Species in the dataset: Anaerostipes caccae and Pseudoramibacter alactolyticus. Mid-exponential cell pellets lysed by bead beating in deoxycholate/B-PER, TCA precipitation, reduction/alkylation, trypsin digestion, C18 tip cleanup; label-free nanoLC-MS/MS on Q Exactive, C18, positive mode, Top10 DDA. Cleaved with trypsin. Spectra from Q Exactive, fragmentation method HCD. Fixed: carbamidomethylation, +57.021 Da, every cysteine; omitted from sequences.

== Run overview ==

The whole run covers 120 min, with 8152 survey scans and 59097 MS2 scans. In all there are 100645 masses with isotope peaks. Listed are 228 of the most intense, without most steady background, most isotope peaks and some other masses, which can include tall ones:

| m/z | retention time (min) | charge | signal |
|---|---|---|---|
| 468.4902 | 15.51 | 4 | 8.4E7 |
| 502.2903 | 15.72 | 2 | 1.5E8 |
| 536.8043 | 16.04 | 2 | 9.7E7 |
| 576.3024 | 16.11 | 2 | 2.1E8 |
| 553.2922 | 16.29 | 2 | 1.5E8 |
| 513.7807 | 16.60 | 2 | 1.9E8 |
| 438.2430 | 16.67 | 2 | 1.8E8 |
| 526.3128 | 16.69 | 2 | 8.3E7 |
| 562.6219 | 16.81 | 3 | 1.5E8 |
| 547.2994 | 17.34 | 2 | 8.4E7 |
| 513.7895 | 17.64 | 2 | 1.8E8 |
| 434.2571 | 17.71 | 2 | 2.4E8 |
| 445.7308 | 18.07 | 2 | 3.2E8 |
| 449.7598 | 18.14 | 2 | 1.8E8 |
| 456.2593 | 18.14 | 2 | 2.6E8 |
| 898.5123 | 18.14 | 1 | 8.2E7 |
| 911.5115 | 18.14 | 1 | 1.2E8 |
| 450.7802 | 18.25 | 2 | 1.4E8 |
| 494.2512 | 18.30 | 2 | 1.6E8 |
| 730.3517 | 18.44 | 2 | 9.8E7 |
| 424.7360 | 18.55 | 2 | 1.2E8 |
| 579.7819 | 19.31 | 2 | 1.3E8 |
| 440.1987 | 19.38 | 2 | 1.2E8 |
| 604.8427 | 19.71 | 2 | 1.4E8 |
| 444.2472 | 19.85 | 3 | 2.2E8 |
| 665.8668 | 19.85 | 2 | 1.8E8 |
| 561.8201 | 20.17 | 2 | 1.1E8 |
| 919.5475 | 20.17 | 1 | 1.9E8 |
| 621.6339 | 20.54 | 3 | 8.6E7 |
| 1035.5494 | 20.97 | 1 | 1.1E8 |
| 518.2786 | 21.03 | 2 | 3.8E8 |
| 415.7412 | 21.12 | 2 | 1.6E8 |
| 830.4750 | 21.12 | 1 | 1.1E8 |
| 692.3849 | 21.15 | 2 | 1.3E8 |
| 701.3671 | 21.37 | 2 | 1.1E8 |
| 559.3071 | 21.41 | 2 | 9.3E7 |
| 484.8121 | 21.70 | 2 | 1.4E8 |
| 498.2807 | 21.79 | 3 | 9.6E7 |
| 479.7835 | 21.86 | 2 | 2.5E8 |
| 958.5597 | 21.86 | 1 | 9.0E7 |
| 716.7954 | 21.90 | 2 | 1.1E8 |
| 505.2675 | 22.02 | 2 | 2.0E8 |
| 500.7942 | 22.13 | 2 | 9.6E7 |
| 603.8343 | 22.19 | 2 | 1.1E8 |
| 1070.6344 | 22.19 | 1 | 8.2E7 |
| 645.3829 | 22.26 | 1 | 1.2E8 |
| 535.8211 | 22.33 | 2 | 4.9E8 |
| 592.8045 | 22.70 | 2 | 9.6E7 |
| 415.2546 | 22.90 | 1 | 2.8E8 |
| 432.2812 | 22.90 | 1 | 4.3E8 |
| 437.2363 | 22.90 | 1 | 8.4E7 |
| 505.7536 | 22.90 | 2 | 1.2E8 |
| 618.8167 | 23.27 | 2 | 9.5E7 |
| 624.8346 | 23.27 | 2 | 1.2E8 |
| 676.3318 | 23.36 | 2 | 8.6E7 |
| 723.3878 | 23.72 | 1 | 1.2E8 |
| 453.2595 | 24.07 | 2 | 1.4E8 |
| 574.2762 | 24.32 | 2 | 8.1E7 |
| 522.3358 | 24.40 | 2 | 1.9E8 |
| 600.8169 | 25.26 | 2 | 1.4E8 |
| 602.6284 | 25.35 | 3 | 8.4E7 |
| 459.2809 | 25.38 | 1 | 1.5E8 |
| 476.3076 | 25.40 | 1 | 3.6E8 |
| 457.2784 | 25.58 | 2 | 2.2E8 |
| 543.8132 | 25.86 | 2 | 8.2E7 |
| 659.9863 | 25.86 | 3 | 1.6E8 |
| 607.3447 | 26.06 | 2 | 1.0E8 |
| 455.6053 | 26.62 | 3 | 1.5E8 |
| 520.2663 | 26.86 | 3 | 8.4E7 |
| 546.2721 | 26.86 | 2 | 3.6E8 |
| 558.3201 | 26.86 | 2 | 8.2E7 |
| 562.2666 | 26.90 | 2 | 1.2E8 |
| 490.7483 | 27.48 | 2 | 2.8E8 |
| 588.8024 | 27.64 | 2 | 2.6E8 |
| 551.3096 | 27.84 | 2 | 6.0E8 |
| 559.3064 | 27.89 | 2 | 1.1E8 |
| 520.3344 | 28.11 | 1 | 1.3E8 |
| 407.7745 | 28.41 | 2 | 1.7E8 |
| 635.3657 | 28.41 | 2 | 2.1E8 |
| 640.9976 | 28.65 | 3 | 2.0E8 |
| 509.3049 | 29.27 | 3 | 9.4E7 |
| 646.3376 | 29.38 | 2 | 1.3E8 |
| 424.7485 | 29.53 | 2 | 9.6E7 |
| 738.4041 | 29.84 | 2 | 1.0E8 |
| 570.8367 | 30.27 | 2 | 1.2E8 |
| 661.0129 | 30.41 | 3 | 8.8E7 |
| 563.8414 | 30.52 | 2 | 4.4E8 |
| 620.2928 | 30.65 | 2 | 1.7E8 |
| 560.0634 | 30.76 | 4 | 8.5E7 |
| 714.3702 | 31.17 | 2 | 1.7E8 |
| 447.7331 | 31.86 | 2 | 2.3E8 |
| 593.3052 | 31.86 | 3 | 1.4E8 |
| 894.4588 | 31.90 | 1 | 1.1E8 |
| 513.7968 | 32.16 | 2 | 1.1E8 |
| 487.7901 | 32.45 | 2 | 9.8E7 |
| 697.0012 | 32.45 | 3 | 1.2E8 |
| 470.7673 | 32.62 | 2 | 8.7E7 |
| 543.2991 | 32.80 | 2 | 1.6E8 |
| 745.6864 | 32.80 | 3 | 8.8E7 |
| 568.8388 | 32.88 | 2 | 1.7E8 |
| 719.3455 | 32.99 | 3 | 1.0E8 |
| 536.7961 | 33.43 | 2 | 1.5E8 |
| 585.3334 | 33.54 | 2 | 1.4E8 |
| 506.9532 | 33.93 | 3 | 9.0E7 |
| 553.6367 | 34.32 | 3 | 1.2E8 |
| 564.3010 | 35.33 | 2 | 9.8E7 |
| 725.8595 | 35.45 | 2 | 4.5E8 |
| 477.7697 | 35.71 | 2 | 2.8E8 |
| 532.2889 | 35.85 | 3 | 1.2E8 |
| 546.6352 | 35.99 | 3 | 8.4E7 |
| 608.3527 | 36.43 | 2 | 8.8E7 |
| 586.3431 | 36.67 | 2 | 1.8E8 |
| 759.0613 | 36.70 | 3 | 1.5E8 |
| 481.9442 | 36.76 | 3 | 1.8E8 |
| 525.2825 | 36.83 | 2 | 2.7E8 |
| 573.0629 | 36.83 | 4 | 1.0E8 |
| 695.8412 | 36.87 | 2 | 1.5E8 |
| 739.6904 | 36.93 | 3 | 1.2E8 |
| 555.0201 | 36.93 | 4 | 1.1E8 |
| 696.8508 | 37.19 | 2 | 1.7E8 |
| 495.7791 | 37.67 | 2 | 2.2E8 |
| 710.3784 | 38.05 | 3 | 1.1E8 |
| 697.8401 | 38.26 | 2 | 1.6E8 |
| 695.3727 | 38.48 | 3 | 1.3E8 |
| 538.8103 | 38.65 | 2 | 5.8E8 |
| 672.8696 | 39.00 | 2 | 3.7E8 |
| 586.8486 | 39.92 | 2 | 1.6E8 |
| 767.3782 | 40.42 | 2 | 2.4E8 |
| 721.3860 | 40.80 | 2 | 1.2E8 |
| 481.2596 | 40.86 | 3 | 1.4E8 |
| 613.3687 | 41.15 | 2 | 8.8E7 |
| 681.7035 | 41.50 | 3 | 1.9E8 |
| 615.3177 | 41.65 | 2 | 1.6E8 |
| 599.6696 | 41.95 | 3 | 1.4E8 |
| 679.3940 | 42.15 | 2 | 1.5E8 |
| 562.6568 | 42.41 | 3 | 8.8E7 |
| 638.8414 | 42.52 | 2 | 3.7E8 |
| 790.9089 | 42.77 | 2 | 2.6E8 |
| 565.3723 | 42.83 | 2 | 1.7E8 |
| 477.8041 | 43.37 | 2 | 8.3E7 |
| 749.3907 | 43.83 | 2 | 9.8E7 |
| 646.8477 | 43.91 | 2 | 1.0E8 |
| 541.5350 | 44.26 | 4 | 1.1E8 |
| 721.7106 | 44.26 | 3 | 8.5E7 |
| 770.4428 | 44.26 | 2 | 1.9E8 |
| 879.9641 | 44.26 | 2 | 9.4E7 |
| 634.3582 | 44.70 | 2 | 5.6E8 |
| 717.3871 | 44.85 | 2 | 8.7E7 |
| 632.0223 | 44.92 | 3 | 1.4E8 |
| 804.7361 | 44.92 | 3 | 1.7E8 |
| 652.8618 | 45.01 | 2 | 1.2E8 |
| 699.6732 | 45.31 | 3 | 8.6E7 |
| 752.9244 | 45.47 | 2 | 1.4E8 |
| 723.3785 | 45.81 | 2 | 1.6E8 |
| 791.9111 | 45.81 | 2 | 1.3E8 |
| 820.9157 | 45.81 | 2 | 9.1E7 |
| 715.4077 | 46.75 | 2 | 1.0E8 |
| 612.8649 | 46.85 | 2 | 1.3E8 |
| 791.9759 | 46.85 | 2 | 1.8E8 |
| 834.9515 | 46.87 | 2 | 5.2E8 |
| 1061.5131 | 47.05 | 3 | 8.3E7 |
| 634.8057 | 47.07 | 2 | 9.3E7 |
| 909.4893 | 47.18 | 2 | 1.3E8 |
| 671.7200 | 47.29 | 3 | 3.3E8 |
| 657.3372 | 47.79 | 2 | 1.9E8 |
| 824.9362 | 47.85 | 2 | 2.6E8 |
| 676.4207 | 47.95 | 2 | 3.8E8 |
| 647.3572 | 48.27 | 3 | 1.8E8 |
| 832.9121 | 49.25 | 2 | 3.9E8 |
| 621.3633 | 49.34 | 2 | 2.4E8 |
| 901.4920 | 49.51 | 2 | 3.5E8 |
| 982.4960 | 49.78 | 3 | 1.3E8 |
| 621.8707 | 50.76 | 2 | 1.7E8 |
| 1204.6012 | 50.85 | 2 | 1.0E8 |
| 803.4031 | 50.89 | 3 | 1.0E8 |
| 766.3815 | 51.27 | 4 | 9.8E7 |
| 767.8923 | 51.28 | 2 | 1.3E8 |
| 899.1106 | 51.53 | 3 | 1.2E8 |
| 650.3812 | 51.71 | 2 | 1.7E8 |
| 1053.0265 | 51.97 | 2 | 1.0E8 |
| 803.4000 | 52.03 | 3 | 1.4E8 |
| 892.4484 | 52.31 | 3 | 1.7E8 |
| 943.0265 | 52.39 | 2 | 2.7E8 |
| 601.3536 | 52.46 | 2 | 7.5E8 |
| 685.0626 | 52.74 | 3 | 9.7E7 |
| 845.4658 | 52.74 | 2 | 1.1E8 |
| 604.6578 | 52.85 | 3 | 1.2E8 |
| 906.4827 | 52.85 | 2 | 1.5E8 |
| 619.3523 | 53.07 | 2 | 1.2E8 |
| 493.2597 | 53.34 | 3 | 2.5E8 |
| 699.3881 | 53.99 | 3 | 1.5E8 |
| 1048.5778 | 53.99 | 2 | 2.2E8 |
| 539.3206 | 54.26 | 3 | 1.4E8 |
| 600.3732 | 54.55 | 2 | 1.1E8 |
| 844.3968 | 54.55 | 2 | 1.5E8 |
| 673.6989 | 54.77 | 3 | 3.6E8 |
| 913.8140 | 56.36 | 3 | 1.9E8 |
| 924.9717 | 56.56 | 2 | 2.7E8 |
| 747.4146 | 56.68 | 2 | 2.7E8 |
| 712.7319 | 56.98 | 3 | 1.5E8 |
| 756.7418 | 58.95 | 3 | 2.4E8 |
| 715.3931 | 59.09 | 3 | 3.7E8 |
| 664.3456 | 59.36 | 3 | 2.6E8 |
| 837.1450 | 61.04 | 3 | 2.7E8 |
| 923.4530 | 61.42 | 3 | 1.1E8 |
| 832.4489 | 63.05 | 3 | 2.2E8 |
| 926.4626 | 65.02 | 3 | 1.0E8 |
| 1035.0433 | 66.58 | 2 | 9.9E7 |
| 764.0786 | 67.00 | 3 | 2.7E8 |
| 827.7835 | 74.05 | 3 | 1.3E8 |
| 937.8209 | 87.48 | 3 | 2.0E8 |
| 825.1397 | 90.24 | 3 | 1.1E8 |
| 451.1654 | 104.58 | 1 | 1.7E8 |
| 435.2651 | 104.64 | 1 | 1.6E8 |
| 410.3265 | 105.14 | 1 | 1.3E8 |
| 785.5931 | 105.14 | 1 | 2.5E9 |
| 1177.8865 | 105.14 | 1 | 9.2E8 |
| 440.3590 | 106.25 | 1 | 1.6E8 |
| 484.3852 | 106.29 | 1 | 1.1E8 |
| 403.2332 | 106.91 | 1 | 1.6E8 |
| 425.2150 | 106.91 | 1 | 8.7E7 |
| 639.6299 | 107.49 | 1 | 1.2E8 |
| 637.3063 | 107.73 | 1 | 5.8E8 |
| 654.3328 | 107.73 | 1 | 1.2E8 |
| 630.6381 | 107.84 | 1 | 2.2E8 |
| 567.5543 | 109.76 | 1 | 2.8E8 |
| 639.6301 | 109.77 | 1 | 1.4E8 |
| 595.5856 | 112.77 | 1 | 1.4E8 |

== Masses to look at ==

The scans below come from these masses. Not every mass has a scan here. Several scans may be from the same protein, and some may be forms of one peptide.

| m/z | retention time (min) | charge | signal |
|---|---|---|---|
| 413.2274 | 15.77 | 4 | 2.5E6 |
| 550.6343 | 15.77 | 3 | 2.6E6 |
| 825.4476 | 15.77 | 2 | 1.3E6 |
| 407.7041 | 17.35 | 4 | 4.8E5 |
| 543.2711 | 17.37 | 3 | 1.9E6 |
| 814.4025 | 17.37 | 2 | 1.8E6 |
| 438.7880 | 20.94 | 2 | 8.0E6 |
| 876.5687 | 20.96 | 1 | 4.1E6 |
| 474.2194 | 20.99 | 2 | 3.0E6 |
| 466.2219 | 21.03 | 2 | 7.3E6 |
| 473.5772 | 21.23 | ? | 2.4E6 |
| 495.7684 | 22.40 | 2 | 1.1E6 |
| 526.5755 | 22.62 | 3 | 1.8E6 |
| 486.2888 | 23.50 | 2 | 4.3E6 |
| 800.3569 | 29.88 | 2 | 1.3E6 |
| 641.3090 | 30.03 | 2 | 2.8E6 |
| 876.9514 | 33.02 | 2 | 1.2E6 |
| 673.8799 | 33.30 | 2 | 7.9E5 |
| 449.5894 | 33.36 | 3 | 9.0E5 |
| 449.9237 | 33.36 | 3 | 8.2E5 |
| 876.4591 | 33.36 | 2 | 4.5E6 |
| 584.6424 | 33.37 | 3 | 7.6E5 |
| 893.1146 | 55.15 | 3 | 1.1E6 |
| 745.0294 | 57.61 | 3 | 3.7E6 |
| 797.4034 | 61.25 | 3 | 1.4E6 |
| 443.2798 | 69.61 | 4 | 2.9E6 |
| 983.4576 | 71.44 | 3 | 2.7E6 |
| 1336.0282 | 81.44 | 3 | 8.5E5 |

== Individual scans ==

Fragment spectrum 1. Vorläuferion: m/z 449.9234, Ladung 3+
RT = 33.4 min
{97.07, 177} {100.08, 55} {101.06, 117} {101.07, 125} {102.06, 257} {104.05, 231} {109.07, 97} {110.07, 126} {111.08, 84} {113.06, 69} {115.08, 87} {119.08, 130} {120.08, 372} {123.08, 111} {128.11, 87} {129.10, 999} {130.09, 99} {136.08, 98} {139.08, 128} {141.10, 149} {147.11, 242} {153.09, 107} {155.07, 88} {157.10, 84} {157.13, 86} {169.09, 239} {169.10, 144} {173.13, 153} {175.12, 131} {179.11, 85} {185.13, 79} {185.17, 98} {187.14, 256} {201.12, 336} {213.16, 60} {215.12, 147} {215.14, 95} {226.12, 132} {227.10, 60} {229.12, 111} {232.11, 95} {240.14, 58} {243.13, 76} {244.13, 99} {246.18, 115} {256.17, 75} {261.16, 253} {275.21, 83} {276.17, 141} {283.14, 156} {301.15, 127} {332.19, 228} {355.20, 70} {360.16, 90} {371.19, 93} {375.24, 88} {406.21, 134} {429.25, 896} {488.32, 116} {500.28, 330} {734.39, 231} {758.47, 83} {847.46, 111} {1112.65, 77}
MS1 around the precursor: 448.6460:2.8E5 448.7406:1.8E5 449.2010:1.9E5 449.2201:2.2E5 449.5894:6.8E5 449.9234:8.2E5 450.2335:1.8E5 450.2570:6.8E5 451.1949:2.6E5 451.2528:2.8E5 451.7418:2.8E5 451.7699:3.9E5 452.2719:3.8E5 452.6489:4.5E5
First choice: FKVIMDIAPANK at M+1, confident, 99%
Marked peaks:
  104.05 imm M
  120.08 imm F
  129.10 y1-H2O
  130.09 y1-NH3
  147.11 y1
  215.12 y4^2+
  244.13 y2-NH3
  261.16 y2
  276.17 b2
  283.14 internal PAN
  332.19 y3
  360.16 internal IMD
  375.24 b3
  429.25 y4
  488.32 b4
  500.28 y5
  734.39 b6
  847.46 b7

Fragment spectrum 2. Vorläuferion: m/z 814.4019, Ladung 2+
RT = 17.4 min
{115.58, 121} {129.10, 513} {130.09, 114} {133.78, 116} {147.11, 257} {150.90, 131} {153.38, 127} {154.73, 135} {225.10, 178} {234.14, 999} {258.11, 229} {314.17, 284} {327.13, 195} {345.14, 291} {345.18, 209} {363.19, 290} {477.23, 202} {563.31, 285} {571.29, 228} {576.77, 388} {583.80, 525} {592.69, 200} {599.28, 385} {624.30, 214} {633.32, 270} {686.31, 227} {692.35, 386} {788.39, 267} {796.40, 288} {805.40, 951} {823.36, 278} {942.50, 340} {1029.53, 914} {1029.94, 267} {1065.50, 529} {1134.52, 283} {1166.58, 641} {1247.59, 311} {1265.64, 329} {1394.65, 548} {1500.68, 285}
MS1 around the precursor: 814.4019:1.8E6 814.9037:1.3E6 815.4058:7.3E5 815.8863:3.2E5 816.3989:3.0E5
First choice: STSSVHSHLESLESK, confident, 99%
Marked peaks:
  129.10 y1-H2O
  130.09 y1-NH3
  147.11 y1
  225.10 internal HS
  234.14 y2
  258.11 b3-H2O
  345.14 b4-H2O
  345.18 y3-H2O
  363.19 y3
  563.31 y5
  576.77 b11^2+
  583.80 y10^2+
  599.28 b6
  624.30 b12-H2O^2+
  633.32 b12^2+
  686.31 b7
  692.35 y6
  788.39 y7-NH3
  805.40 precursor-H2O^2+
  823.36 b8
  942.50 y8
  1029.53 y9
  1065.50 b10
  1134.52 b11-H2O
  1166.58 y10
  1247.59 b12-H2O
  1265.64 y11
  1394.65 b13

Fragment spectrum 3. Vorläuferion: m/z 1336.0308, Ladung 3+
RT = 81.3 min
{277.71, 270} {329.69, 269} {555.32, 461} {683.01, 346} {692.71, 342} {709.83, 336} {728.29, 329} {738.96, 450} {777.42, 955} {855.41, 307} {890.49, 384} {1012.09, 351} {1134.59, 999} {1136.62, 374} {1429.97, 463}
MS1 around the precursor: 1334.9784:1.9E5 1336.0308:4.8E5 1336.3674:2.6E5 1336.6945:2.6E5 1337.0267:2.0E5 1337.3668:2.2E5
First choice: EVVNIPIVGTVTAGEPIIATENVEDYFPM[Oxidation]LPEFIGSK at M+1, tentative, 50%; alternatively EVVNIPIVGTVTAGEPIIATENVEDYFP[Oxidation]MLPEFIGSK at M+1, doubtful, 10%
The peaks do not settle the modification site.
Marked peaks (first sequence):
  555.32 b5
  777.42 y7
  890.49 y8
  1134.59 y10

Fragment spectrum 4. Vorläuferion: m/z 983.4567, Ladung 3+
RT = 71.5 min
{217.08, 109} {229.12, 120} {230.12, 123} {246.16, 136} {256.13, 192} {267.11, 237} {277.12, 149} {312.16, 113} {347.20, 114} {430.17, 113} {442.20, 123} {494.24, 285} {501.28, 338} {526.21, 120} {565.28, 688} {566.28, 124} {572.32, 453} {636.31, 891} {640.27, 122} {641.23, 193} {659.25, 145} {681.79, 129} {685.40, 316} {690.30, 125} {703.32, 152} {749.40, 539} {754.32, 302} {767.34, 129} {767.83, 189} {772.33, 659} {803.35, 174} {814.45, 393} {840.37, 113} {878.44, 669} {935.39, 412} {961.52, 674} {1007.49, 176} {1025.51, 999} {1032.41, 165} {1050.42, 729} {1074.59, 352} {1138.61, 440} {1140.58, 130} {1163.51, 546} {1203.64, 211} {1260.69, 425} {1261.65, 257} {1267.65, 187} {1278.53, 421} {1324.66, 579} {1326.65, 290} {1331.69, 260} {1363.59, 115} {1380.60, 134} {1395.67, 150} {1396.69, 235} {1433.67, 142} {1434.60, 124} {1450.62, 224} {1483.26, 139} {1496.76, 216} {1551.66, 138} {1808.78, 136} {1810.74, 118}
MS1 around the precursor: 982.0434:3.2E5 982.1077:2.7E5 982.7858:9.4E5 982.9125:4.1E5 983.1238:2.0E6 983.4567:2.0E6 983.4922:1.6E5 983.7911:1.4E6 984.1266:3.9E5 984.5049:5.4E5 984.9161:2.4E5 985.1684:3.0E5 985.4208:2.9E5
First choice: EHYDNIYDIDTATAGELFELAAM[Oxidation]TAR at M+2, confident, 99%
Marked peaks:
  217.08 internal DT
  229.12 internal DI
  230.12 internal TAG
  246.16 y2
  267.11 b2
  277.12 internal FE
  347.20 y3
  430.17 b3
  494.24 y4
  501.28 y5-CH4SO
  565.28 y5
  572.32 y6-CH4SO
  636.31 y6
  641.23 b5-H2O
  659.25 b5
  681.79 b11-NH3^2+
  685.40 y7-CH4SO
  690.30 b11^2+
  749.40 y7
  754.32 b6-H2O
  767.34 b13-H2O^2+
  767.83 b13-NH3^2+
  772.33 b6
  803.35 b14-NH3^2+
  840.37 b15^2+
  878.44 y8
  935.39 b7
  961.52 y9-CH4SO
  1007.49 y9-H2O
  1025.51 y9
  1032.41 b8-H2O
  1050.42 b8
  1138.61 y10
  1163.51 b9
  1203.64 y11-CH4SO
  1267.65 y11
  1278.53 b10
  1324.66 y12
  1331.69 y13-CH4SO
  1395.67 y13
  1450.62 b12
  1496.76 y14
  1551.66 b13
  1808.78 b16

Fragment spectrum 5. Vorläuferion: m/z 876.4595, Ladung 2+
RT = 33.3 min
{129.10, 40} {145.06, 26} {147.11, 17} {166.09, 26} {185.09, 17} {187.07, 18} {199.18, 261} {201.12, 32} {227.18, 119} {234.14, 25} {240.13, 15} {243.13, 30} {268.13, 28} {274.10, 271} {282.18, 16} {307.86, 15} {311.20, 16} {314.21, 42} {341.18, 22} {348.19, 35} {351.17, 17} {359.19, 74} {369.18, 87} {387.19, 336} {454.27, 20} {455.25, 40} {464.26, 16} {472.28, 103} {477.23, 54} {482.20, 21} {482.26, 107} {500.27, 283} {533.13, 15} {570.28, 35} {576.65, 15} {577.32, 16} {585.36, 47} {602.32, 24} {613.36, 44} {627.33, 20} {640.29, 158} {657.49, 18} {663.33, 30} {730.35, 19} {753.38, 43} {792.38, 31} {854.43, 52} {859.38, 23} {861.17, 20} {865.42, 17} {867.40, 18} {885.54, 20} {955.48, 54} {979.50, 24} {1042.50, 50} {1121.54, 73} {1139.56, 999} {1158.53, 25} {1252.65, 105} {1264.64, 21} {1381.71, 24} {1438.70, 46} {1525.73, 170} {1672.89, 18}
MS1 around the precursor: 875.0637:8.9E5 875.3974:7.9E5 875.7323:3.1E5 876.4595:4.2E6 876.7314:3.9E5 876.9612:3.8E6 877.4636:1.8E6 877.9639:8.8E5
First choice: IISGEIPSTTIYENSK, confident, 99%
Marked peaks:
  129.10 y1-H2O
  145.06 internal SG
  147.11 y1
  185.09 internal PS
  187.07 internal GE
  199.18 a2
  201.12 internal IS
  227.18 b2
  234.14 y2
  243.13 internal EI
  274.10 internal SGE
  314.21 b3
  348.19 y3
  387.19 internal ISGE
  472.28 a5
  477.23 y4
  482.26 b5-H2O
  500.27 b5
  570.28 y10^2+
  585.36 a6
  613.36 b6
  640.29 y5
  663.33 internal PSTTIY
  753.38 y6
  854.43 y7
  955.48 y8
  1042.50 y9
  1121.54 y10-H2O
  1139.56 y10
  1252.65 y11
  1381.71 y12
  1438.70 y13
  1525.73 y14

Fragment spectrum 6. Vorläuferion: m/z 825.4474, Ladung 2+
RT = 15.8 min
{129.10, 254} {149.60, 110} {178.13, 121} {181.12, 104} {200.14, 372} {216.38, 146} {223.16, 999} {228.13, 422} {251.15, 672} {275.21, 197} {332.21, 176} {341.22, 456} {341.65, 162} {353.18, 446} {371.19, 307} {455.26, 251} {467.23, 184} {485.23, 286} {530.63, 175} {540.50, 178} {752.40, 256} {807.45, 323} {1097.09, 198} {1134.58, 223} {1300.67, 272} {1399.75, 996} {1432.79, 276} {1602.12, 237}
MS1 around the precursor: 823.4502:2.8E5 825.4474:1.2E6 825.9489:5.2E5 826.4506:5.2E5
First choice: HIVEDNPKAEELKK, fairly confident, 90%
Marked peaks:
  129.10 y1-H2O
  200.14 internal KA
  223.16 a2
  251.15 b2
  275.21 y2
  332.21 b3-H2O
  752.40 b13^2+
  1300.67 y11
  1399.75 y12

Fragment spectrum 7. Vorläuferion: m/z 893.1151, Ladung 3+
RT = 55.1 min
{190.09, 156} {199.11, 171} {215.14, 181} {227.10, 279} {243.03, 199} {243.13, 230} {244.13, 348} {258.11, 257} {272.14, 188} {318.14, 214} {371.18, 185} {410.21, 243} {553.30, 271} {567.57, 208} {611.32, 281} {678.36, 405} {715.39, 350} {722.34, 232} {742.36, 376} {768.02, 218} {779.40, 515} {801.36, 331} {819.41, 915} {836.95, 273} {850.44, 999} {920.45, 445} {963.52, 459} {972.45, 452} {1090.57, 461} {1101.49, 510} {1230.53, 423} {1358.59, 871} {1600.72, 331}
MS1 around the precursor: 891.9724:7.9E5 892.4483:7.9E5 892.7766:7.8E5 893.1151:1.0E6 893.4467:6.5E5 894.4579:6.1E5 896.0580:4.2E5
First choice: DRLPEMTEEEQIELLATDGM[Oxidation]LVK at M+1, confident, 99%
Marked peaks:
  199.11 internal PE-CO
  215.14 internal IE-CO
  227.10 internal PE
  243.13 internal IE
  258.11 internal EQ
  272.14 b2
  611.32 b5
  678.36 y6
  715.39 y13-NH3^2+
  742.36 b6
  779.40 y7
  850.44 y8
  963.52 y9
  972.45 b8
  1101.49 b9
  1230.53 b10
  1358.59 b11
  1600.72 b13

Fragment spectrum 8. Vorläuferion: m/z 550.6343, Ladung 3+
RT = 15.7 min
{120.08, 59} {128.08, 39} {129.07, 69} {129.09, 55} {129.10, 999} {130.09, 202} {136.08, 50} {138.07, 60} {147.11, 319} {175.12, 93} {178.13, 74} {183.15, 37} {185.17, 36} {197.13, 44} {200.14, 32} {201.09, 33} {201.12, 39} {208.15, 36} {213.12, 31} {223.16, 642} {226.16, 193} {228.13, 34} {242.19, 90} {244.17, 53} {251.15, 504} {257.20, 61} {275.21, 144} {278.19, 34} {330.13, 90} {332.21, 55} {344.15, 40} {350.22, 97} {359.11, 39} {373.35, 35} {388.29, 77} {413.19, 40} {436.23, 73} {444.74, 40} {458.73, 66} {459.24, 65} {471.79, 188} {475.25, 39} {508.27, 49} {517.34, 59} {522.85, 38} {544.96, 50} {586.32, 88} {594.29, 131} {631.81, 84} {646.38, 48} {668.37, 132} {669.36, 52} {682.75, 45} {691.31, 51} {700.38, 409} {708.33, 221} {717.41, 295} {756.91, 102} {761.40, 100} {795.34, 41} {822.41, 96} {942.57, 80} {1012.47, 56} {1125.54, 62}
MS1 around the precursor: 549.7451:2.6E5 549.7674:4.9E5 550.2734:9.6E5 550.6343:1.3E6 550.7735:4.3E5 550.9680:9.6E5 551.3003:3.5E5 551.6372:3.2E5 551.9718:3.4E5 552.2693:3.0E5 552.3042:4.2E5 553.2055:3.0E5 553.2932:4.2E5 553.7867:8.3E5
First choice: HIVEDNPKAEELKK, confident, 99%
Marked peaks:
  129.10 y1-H2O
  130.09 y1-NH3
  147.11 y1
  200.14 internal KA
  201.09 internal AE
  223.16 a2
  226.16 internal PK
  242.19 internal LK
  251.15 b2
  257.20 y2-H2O
  275.21 y2
  330.13 internal AEE
  332.21 b3-H2O
  344.15 internal VED
  350.22 b3
  388.29 y3
  458.73 b8-NH3^2+
  471.79 y8^2+
  517.34 y4
  544.96 precursor-NH3^3+
  586.32 y10^2+
  594.29 b5
  631.81 b11^2+
  646.38 y5
  668.37 internal PKAEEL
  691.31 b6-NH3
  700.38 y12^2+
  708.33 b6
  717.41 y6
  756.91 y13^2+
  942.57 y8

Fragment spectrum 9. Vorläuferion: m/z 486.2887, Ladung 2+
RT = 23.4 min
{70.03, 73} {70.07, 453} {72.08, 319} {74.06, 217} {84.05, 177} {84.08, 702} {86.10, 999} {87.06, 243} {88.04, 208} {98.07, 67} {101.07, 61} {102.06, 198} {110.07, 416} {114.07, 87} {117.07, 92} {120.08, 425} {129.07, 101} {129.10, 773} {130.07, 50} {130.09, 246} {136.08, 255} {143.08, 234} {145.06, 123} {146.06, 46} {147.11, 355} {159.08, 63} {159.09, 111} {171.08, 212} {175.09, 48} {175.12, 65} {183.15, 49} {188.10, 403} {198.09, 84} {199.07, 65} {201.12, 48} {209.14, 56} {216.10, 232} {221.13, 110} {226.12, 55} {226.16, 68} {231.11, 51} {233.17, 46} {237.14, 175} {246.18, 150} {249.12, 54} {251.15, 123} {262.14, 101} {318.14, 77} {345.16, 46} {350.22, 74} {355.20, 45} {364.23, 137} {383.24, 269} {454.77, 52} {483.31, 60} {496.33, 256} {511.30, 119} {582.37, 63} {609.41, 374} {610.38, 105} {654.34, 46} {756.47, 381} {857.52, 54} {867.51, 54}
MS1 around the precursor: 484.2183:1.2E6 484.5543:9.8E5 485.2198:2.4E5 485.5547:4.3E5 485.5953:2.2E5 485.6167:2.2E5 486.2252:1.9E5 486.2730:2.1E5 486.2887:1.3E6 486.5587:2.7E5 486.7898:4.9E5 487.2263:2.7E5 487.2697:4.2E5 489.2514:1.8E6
First choice: NTFILHVK, confident, 99%
Marked peaks:
  72.08 imm V
  74.06 imm T
  84.08 imm K-NH3
  86.10 imm L/I
  87.06 a1
  110.07 imm H
  120.08 imm F
  129.10 y1-H2O
  130.09 y1-NH3
  147.11 y1
  188.10 a2
  198.09 b2-H2O
  199.07 b2-NH3
  209.14 internal HV-CO
  216.10 b2
  221.13 internal TF-CO
  231.11 internal TF-H2O
  237.14 internal HV
  246.18 y2
  249.12 internal TF
  251.15 internal LH
  345.16 b3-H2O
  350.22 internal LHV
  364.23 internal ILH
  383.24 y3
  496.33 y4
  511.30 internal FILH
  609.41 y5
  756.47 y6
  857.52 y7

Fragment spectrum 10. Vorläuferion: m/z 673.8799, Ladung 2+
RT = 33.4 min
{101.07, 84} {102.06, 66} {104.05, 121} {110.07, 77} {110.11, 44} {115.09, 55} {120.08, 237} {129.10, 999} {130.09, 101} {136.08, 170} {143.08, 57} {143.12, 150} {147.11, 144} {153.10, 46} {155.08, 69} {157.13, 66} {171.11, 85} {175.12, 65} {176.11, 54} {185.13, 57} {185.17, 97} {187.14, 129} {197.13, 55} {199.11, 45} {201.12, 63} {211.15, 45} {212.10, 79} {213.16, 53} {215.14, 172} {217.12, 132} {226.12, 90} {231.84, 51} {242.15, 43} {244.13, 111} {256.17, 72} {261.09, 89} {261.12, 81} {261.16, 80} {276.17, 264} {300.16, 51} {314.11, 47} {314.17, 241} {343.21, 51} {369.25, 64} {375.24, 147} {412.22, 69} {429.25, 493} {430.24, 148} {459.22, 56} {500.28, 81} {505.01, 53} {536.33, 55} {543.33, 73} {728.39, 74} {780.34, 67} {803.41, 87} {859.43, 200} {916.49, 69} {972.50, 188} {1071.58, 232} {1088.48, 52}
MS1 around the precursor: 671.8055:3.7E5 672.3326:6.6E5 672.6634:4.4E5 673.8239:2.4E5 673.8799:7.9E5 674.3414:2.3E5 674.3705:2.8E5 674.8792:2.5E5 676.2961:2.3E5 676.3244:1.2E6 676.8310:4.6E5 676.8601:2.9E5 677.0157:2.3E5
First choice: FKVIMDIAPANK, confident, 99%
Marked peaks:
  104.05 imm M
  120.08 imm F
  129.10 y1-H2O
  130.09 y1-NH3
  147.11 y1
  244.13 y2-NH3
  261.16 y2
  276.17 b2
  300.16 internal DIA
  375.24 b3
  412.22 y4-NH3
  429.25 y4
  459.22 internal VIMD
  500.28 y5
  728.39 y7
  859.43 y8
  1071.58 y10

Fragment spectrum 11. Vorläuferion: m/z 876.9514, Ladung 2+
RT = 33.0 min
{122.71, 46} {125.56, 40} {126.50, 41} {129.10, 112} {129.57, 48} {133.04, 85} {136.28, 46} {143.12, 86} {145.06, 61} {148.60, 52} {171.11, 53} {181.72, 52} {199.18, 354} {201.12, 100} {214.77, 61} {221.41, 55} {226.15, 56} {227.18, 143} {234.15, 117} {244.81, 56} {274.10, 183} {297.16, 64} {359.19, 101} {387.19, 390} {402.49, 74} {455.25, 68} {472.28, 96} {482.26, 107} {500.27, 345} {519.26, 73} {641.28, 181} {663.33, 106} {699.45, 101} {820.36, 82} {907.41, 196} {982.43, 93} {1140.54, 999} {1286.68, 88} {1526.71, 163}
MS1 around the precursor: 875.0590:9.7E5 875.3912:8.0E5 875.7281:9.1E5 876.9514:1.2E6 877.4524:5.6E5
Compared with scan 5, this peptide measures about 0.98 Da heavier. The peaks in common include scan 5's b2, b5 and y2. Shifted by that mass: scan 5's y5 to 641.28, y10 to 1140.54, y14 to 1526.71.
First choice: IISGEIPSTTIYEN[Deamidated]SK, fairly confident, 85%
Marked peaks:
  129.10 y1-H2O
  145.06 internal SG
  199.18 a2
  201.12 internal IS
  227.18 b2
  234.15 y2
  274.10 internal SGE
  387.19 internal ISGE
  472.28 a5
  482.26 b5-H2O
  500.27 b5
  641.28 y5
  663.33 internal PSTTIY
  1140.54 y10
  1526.71 y14

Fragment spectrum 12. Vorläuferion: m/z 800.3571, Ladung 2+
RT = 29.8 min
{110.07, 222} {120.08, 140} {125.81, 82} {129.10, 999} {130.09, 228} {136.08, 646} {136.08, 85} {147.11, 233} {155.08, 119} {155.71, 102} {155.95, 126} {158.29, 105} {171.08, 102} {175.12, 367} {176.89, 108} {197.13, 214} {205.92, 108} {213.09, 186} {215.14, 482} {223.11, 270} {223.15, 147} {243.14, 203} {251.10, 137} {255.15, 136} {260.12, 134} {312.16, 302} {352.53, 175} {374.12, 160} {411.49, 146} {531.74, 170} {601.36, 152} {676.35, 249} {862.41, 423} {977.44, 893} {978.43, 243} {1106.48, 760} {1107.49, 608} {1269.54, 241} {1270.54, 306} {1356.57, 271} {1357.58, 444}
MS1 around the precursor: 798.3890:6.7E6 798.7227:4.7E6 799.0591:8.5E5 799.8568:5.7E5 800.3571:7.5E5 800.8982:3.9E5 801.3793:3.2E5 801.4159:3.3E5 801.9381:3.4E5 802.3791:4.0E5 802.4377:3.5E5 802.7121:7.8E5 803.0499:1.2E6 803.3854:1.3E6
First choice: ELSYEDGEMEQLR at M+1, confident, 99%
Marked peaks:
  136.08 imm Y
  175.12 y1
  215.14 a2
  223.11 internal SY-CO
  243.14 b2
  251.10 internal SY
  312.16 b3-H2O
  676.35 y5
  862.41 y7
  977.44 y8
  1106.48 y9
  1269.54 y10
  1270.54 y10 M+1
  1356.57 y11
  1357.58 y11 M+1

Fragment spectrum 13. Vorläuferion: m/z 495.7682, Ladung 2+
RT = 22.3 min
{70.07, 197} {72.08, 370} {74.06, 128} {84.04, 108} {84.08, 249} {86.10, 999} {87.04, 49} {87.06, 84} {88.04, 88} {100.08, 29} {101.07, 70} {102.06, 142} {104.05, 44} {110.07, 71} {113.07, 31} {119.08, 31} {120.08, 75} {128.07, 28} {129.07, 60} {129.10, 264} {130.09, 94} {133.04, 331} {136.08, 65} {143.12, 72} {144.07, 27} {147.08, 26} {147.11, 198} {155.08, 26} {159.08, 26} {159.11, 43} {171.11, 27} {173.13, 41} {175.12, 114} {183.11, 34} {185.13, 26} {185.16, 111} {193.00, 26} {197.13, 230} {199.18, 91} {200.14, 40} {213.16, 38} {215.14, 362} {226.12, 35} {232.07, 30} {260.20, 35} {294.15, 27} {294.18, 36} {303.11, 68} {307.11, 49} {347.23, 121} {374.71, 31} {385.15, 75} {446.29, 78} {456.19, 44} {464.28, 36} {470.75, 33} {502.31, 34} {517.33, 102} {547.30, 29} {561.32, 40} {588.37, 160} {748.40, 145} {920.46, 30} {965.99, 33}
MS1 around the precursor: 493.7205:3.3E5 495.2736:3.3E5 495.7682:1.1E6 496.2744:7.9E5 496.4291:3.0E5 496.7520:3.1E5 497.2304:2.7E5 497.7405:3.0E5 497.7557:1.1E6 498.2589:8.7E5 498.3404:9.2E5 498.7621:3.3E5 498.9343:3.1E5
First choice: EICAAVSLK, confident, 99%
Marked peaks:
  72.08 imm V
  84.04 imm E-H2O
  84.08 imm K-NH3
  86.10 imm L/I
  102.06 a1
  129.10 y1-H2O
  130.09 y1-NH3
  133.04 imm C(cam)
  143.12 internal AV-CO
  147.11 y1
  171.11 internal AV
  215.14 a2
  232.07 internal CA
  260.20 y2
  303.11 internal CAA
  347.23 y3
  374.71 y7^2+
  385.15 b3-H2O
  446.29 y4
  456.19 b4-H2O
  517.33 y5
  588.37 y6
  748.40 y7

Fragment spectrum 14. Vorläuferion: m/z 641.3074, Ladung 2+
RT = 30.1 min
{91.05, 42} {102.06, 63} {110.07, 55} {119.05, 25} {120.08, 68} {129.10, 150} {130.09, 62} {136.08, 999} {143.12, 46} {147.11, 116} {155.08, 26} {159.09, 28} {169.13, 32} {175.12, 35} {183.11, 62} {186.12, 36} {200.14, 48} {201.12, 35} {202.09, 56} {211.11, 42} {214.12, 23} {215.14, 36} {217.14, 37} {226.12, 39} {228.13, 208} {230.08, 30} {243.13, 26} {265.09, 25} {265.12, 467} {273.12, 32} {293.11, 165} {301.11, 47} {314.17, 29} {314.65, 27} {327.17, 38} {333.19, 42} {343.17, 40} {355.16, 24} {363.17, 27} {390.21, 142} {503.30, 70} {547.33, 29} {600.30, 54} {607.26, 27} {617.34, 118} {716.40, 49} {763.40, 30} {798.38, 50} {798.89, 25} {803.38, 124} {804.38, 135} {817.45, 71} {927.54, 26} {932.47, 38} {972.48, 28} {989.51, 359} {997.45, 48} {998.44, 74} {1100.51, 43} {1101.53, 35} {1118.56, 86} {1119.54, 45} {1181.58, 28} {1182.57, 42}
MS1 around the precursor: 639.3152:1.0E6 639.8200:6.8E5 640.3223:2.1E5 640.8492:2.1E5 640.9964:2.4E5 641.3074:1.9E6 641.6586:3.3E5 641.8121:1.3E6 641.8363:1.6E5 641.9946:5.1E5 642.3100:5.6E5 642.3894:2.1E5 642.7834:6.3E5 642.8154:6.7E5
First choice: YEGDTVNIGWK, fairly confident, 90%
Marked peaks:
  102.06 imm E
  129.10 y1-H2O
  130.09 y1-NH3
  136.08 imm Y
  147.11 y1
  159.09 imm W
  183.11 internal TV-H2O
  186.12 internal VN-CO
  200.14 internal NI-CO
  201.12 internal TV
  214.12 internal VN
  228.13 internal NI
  265.12 a2
  293.11 b2
  333.19 y2
  390.21 y3
  503.30 y4
  617.34 y5
  716.40 y6
  972.48 y9-NH3
  989.51 y9
  1101.53 y10-NH3
  1118.56 y10

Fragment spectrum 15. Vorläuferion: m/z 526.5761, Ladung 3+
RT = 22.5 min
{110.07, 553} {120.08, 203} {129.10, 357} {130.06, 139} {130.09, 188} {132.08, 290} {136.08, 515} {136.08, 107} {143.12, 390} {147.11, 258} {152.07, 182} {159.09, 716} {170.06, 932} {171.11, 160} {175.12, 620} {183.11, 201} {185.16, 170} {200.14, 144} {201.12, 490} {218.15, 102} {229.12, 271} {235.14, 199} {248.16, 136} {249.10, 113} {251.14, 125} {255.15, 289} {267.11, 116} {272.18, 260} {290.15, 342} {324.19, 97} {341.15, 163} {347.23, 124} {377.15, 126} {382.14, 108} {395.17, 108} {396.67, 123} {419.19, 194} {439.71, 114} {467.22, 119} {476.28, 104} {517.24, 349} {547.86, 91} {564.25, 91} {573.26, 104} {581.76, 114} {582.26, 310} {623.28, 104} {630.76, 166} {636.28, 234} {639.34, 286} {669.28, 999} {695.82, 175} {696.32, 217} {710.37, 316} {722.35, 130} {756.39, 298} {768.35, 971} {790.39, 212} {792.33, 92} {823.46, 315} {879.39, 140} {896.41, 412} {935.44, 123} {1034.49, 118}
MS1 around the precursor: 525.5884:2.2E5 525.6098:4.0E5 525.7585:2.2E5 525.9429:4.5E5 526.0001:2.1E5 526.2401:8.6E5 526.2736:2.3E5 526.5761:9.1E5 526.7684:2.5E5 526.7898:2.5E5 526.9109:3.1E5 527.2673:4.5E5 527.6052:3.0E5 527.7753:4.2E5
First choice: WLDEHQVSYEDR at M+1, confident, 99%
Marked peaks:
  110.07 imm H
  136.08 imm Y
  159.09 imm W
  175.12 y1
  201.12 internal LD-CO
  229.12 internal LD
  249.10 internal EH-H2O
  267.11 internal EH
  272.18 a2
  290.15 y2
  341.15 b5^2+
  382.14 internal DEH
  395.17 internal EHQ
  396.67 b6-NH3^2+
  419.19 y3
  439.71 y7-H2O^2+
  517.24 y8^2+
  581.76 y9^2+
  582.26 y4
  630.76 y10-NH3^2+
  669.28 y5
  695.82 y11^2+
  696.32 y11^2+ M+1
  768.35 y6
  792.33 b6-NH3
  879.39 y7-NH3
  896.41 y7

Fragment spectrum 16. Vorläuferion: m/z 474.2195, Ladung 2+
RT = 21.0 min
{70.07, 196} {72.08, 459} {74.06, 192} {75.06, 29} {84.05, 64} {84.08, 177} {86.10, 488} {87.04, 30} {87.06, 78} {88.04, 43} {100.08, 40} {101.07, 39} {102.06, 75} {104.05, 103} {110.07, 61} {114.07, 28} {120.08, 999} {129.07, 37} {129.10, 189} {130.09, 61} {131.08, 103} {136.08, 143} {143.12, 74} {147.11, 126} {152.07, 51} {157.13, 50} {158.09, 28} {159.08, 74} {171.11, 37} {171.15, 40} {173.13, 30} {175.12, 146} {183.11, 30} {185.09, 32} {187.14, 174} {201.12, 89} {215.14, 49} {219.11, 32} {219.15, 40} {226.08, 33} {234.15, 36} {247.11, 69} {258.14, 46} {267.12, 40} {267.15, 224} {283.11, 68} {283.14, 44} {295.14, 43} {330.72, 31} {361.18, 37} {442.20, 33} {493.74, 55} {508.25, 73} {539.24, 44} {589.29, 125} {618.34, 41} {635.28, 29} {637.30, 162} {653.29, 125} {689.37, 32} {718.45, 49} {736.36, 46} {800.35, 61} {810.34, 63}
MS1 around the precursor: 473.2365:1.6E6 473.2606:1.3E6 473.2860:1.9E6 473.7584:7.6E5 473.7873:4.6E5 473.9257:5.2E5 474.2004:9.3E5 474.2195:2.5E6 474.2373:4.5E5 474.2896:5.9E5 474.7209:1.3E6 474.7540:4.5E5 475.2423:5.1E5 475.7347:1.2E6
First choice: FFNTSGM[Oxidation]K, confident, 99%
Marked peaks:
  74.06 imm T
  84.08 imm K-NH3
  87.06 imm N
  104.05 imm M
  120.08 imm F
  129.10 y1-H2O
  130.09 y1-NH3
  147.11 y1
  267.15 a2
  295.14 b2
  539.24 y5
  589.29 y6-CH4SO
  635.28 y6-H2O
  653.29 y6
  736.36 y7-CH4SO
  800.35 y7

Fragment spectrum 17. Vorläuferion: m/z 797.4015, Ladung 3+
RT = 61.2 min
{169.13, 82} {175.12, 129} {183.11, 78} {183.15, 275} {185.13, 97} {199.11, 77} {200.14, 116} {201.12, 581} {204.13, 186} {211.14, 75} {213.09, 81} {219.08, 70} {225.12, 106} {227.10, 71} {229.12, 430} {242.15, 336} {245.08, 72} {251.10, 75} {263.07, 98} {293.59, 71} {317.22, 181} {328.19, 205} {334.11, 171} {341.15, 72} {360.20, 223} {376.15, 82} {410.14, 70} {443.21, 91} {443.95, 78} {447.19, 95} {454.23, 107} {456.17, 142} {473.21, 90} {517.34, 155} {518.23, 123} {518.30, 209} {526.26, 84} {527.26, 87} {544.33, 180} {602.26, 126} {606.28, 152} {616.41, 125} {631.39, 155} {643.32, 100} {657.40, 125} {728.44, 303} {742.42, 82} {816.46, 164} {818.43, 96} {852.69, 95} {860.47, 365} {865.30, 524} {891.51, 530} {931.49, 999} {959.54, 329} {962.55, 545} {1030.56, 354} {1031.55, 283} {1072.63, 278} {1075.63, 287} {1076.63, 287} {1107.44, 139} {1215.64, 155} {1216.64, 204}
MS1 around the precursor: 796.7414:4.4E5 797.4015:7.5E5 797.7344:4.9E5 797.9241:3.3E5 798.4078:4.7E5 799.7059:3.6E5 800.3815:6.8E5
First choice: LQPEN[Deamidated]DFM[Oxidation]DPIIVDEVSILGK at M+1, fairly confident, 90%
Marked peaks:
  204.13 y2
  225.12 b2-NH3
  242.15 b2
  317.22 y3
  517.34 y5
  860.47 y8
  959.54 y9
  1072.63 y10
  1107.44 b9

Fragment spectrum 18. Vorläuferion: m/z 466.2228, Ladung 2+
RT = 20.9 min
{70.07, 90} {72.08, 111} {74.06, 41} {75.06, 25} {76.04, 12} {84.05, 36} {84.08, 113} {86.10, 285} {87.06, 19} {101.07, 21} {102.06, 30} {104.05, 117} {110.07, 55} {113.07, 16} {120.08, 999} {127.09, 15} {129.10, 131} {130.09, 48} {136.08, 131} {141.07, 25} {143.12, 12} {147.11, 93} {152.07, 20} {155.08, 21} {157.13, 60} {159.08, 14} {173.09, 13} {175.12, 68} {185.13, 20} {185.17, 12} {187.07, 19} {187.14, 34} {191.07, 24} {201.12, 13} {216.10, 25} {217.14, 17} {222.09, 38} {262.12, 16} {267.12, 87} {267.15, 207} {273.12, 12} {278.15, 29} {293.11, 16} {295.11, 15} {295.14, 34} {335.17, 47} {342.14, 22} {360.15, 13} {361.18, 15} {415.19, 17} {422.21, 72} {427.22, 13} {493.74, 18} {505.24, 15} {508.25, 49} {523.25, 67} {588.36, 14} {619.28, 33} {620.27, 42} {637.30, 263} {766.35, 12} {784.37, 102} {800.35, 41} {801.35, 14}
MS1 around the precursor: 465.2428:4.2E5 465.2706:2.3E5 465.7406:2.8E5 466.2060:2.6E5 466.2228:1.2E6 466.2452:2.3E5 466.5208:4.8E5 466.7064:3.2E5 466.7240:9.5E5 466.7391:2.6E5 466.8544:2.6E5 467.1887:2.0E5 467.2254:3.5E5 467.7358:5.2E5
Relative to scan 16, this peptide measures about 15.99 Da lighter. Recurring here: scan 16's b2 and y1. Shifted by that mass: that scan's y5 to 523.25, y6 to 637.30, y7 to 784.37.
First choice: FFNTSGMK, confident, 99%
Marked peaks:
  74.06 imm T
  84.08 imm K-NH3
  87.06 imm N
  104.05 imm M
  120.08 imm F
  129.10 y1-H2O
  130.09 y1-NH3
  147.11 y1
  216.10 internal NT
  262.12 internal FN
  267.15 a2
  278.15 y2
  295.14 b2
  335.17 y3
  360.15 internal NTSG
  422.21 y4
  505.24 y5-H2O
  523.25 y5
  619.28 y6-H2O
  620.27 y6-NH3
  637.30 y6
  784.37 y7

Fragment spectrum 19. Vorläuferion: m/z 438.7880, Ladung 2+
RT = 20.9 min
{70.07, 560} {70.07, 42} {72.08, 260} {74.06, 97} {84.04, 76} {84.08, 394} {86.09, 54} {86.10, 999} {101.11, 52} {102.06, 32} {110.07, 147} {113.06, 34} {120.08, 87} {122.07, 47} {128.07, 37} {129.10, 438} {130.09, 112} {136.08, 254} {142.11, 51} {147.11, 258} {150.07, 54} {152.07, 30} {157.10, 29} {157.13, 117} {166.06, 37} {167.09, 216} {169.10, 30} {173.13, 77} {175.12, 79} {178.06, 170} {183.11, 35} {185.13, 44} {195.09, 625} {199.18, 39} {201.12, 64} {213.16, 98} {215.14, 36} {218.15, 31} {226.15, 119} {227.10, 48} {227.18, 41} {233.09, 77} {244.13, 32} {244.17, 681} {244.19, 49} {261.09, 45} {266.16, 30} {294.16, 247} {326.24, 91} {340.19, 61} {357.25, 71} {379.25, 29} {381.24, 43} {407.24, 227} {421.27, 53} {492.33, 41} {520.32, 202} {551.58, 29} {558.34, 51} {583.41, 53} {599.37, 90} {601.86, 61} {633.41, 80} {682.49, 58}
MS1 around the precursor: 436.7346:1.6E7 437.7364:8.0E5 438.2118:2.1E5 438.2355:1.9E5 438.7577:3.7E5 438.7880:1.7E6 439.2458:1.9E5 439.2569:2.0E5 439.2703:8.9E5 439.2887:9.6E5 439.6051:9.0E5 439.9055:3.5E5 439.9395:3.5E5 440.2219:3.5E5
First choice: GHVLILPK, confident, 99%
Marked peaks:
  70.07 imm P
  72.08 imm V
  84.08 imm K-NH3
  86.10 imm L/I
  101.11 imm K
  110.07 imm H
  129.10 y1-H2O
  130.09 y1-NH3
  147.11 y1
  167.09 a2
  195.09 b2
  199.18 internal LI-CO
  213.16 internal VL
  226.15 y2-H2O
  227.18 internal LI
  244.17 y2
  266.16 a3
  294.16 b3
  326.24 internal VLI
  357.25 y3
  379.25 a4
  407.24 b4
  492.33 a5
  520.32 b5
  583.41 y5
  633.41 b6
  682.49 y6

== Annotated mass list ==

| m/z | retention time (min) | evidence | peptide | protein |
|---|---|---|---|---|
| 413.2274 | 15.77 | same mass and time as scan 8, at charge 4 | HIVEDNPKAEELKK | Transcriptional regulator, Spx/MgsR family (B0MC65) |
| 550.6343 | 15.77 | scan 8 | HIVEDNPKAEELKK | Transcriptional regulator, Spx/MgsR family (B0MC65) |
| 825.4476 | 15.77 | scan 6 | HIVEDNPKAEELKK | Transcriptional regulator, Spx/MgsR family (B0MC65) |
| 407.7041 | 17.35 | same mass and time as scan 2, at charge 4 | STSSVHSHLESLESK | lexA |
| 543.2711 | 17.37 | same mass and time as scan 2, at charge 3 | STSSVHSHLESLESK | lexA |
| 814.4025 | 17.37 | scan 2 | STSSVHSHLESLESK | lexA |
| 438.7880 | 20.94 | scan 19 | GHVLILPK | Histidine triad domain protein (B0MHW3) |
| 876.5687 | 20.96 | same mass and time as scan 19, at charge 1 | GHVLILPK | Histidine triad domain protein (B0MHW3) |
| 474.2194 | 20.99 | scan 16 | FFNTSGM[Oxidation]K | Transcriptional regulator, Spx/MgsR family (B0MC65) |
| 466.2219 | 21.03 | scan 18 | FFNTSGMK | Transcriptional regulator, Spx/MgsR family (B0MC65) |
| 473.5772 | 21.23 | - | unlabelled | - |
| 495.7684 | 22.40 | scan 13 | EICAAVSLK | lexA |
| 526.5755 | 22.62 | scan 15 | WLDEHQVSYEDR at M+1 | Transcriptional regulator, Spx/MgsR family (B0MC65) |
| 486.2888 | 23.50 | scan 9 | NTFILHVK | lexA |
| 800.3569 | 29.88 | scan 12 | ELSYEDGEMEQLR at M+1 | Histidine triad domain protein (B0MHW3) |
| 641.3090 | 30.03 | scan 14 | YEGDTVNIGWK | Histidine triad domain protein (B0MHW3) |
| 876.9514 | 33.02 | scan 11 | IISGEIPSTTIYEN[Deamidated]SK | Histidine triad domain protein (B0MHW3) |
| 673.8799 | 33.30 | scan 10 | FKVIMDIAPANK | Histidine triad domain protein (B0MHW3) |
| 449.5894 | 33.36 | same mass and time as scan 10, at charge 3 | FKVIMDIAPANK | Histidine triad domain protein (B0MHW3) |
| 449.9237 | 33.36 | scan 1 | FKVIMDIAPANK at M+1 | Histidine triad domain protein (B0MHW3) |
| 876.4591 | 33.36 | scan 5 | IISGEIPSTTIYENSK | Histidine triad domain protein (B0MHW3) |
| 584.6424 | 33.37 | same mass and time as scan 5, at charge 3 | IISGEIPSTTIYENSK | Histidine triad domain protein (B0MHW3) |
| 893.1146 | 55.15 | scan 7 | DRLPEMTEEEQIELLATDGM[Oxidation]LVK at M+1 | Transcriptional regulator, Spx/MgsR family (B0MC65) |
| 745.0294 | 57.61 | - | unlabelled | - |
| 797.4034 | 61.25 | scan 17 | LQPEN[Deamidated]DFM[Oxidation]DPIIVDEVSILGK at M+1 | lexA |
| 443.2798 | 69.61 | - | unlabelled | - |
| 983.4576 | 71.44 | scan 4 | EHYDNIYDIDTATAGELFELAAM[Oxidation]TAR at M+2 | Histidine triad domain protein (B0MHW3) |
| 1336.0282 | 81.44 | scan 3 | EVVNIPIVGTVTAGEPIIATENVEDYFPM[Oxidation]LPEFIGSK at M+1 (only a guess) | lexA, if the peptide is right |

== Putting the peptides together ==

- Scans 1, 4, 5, 10, 11, 12, 14 and 19: 6 peptides of Histidine triad domain protein (ANACAC_03075, B0MHW3, Anaerostipes caccae). These scans cover residues 14-75 and 111-134 of its 141 residues.
- Scans 2, 9, 13 and 17: 4 peptides of LexA repressor (lexA, B0MCD5, Anaerostipes caccae). These scans cover residues 32-55, 118-125 and 176-196 of its 205 residues. Scan 3 may belong here too.
- Scans 6, 7, 8, 15, 16 and 18: 4 peptides of Transcriptional regulator, Spx/MgsR family (ANACAC_01156, B0MC65, Anaerostipes caccae). These scans cover residues 18-43, 55-62 and 70-92 of its 116 residues.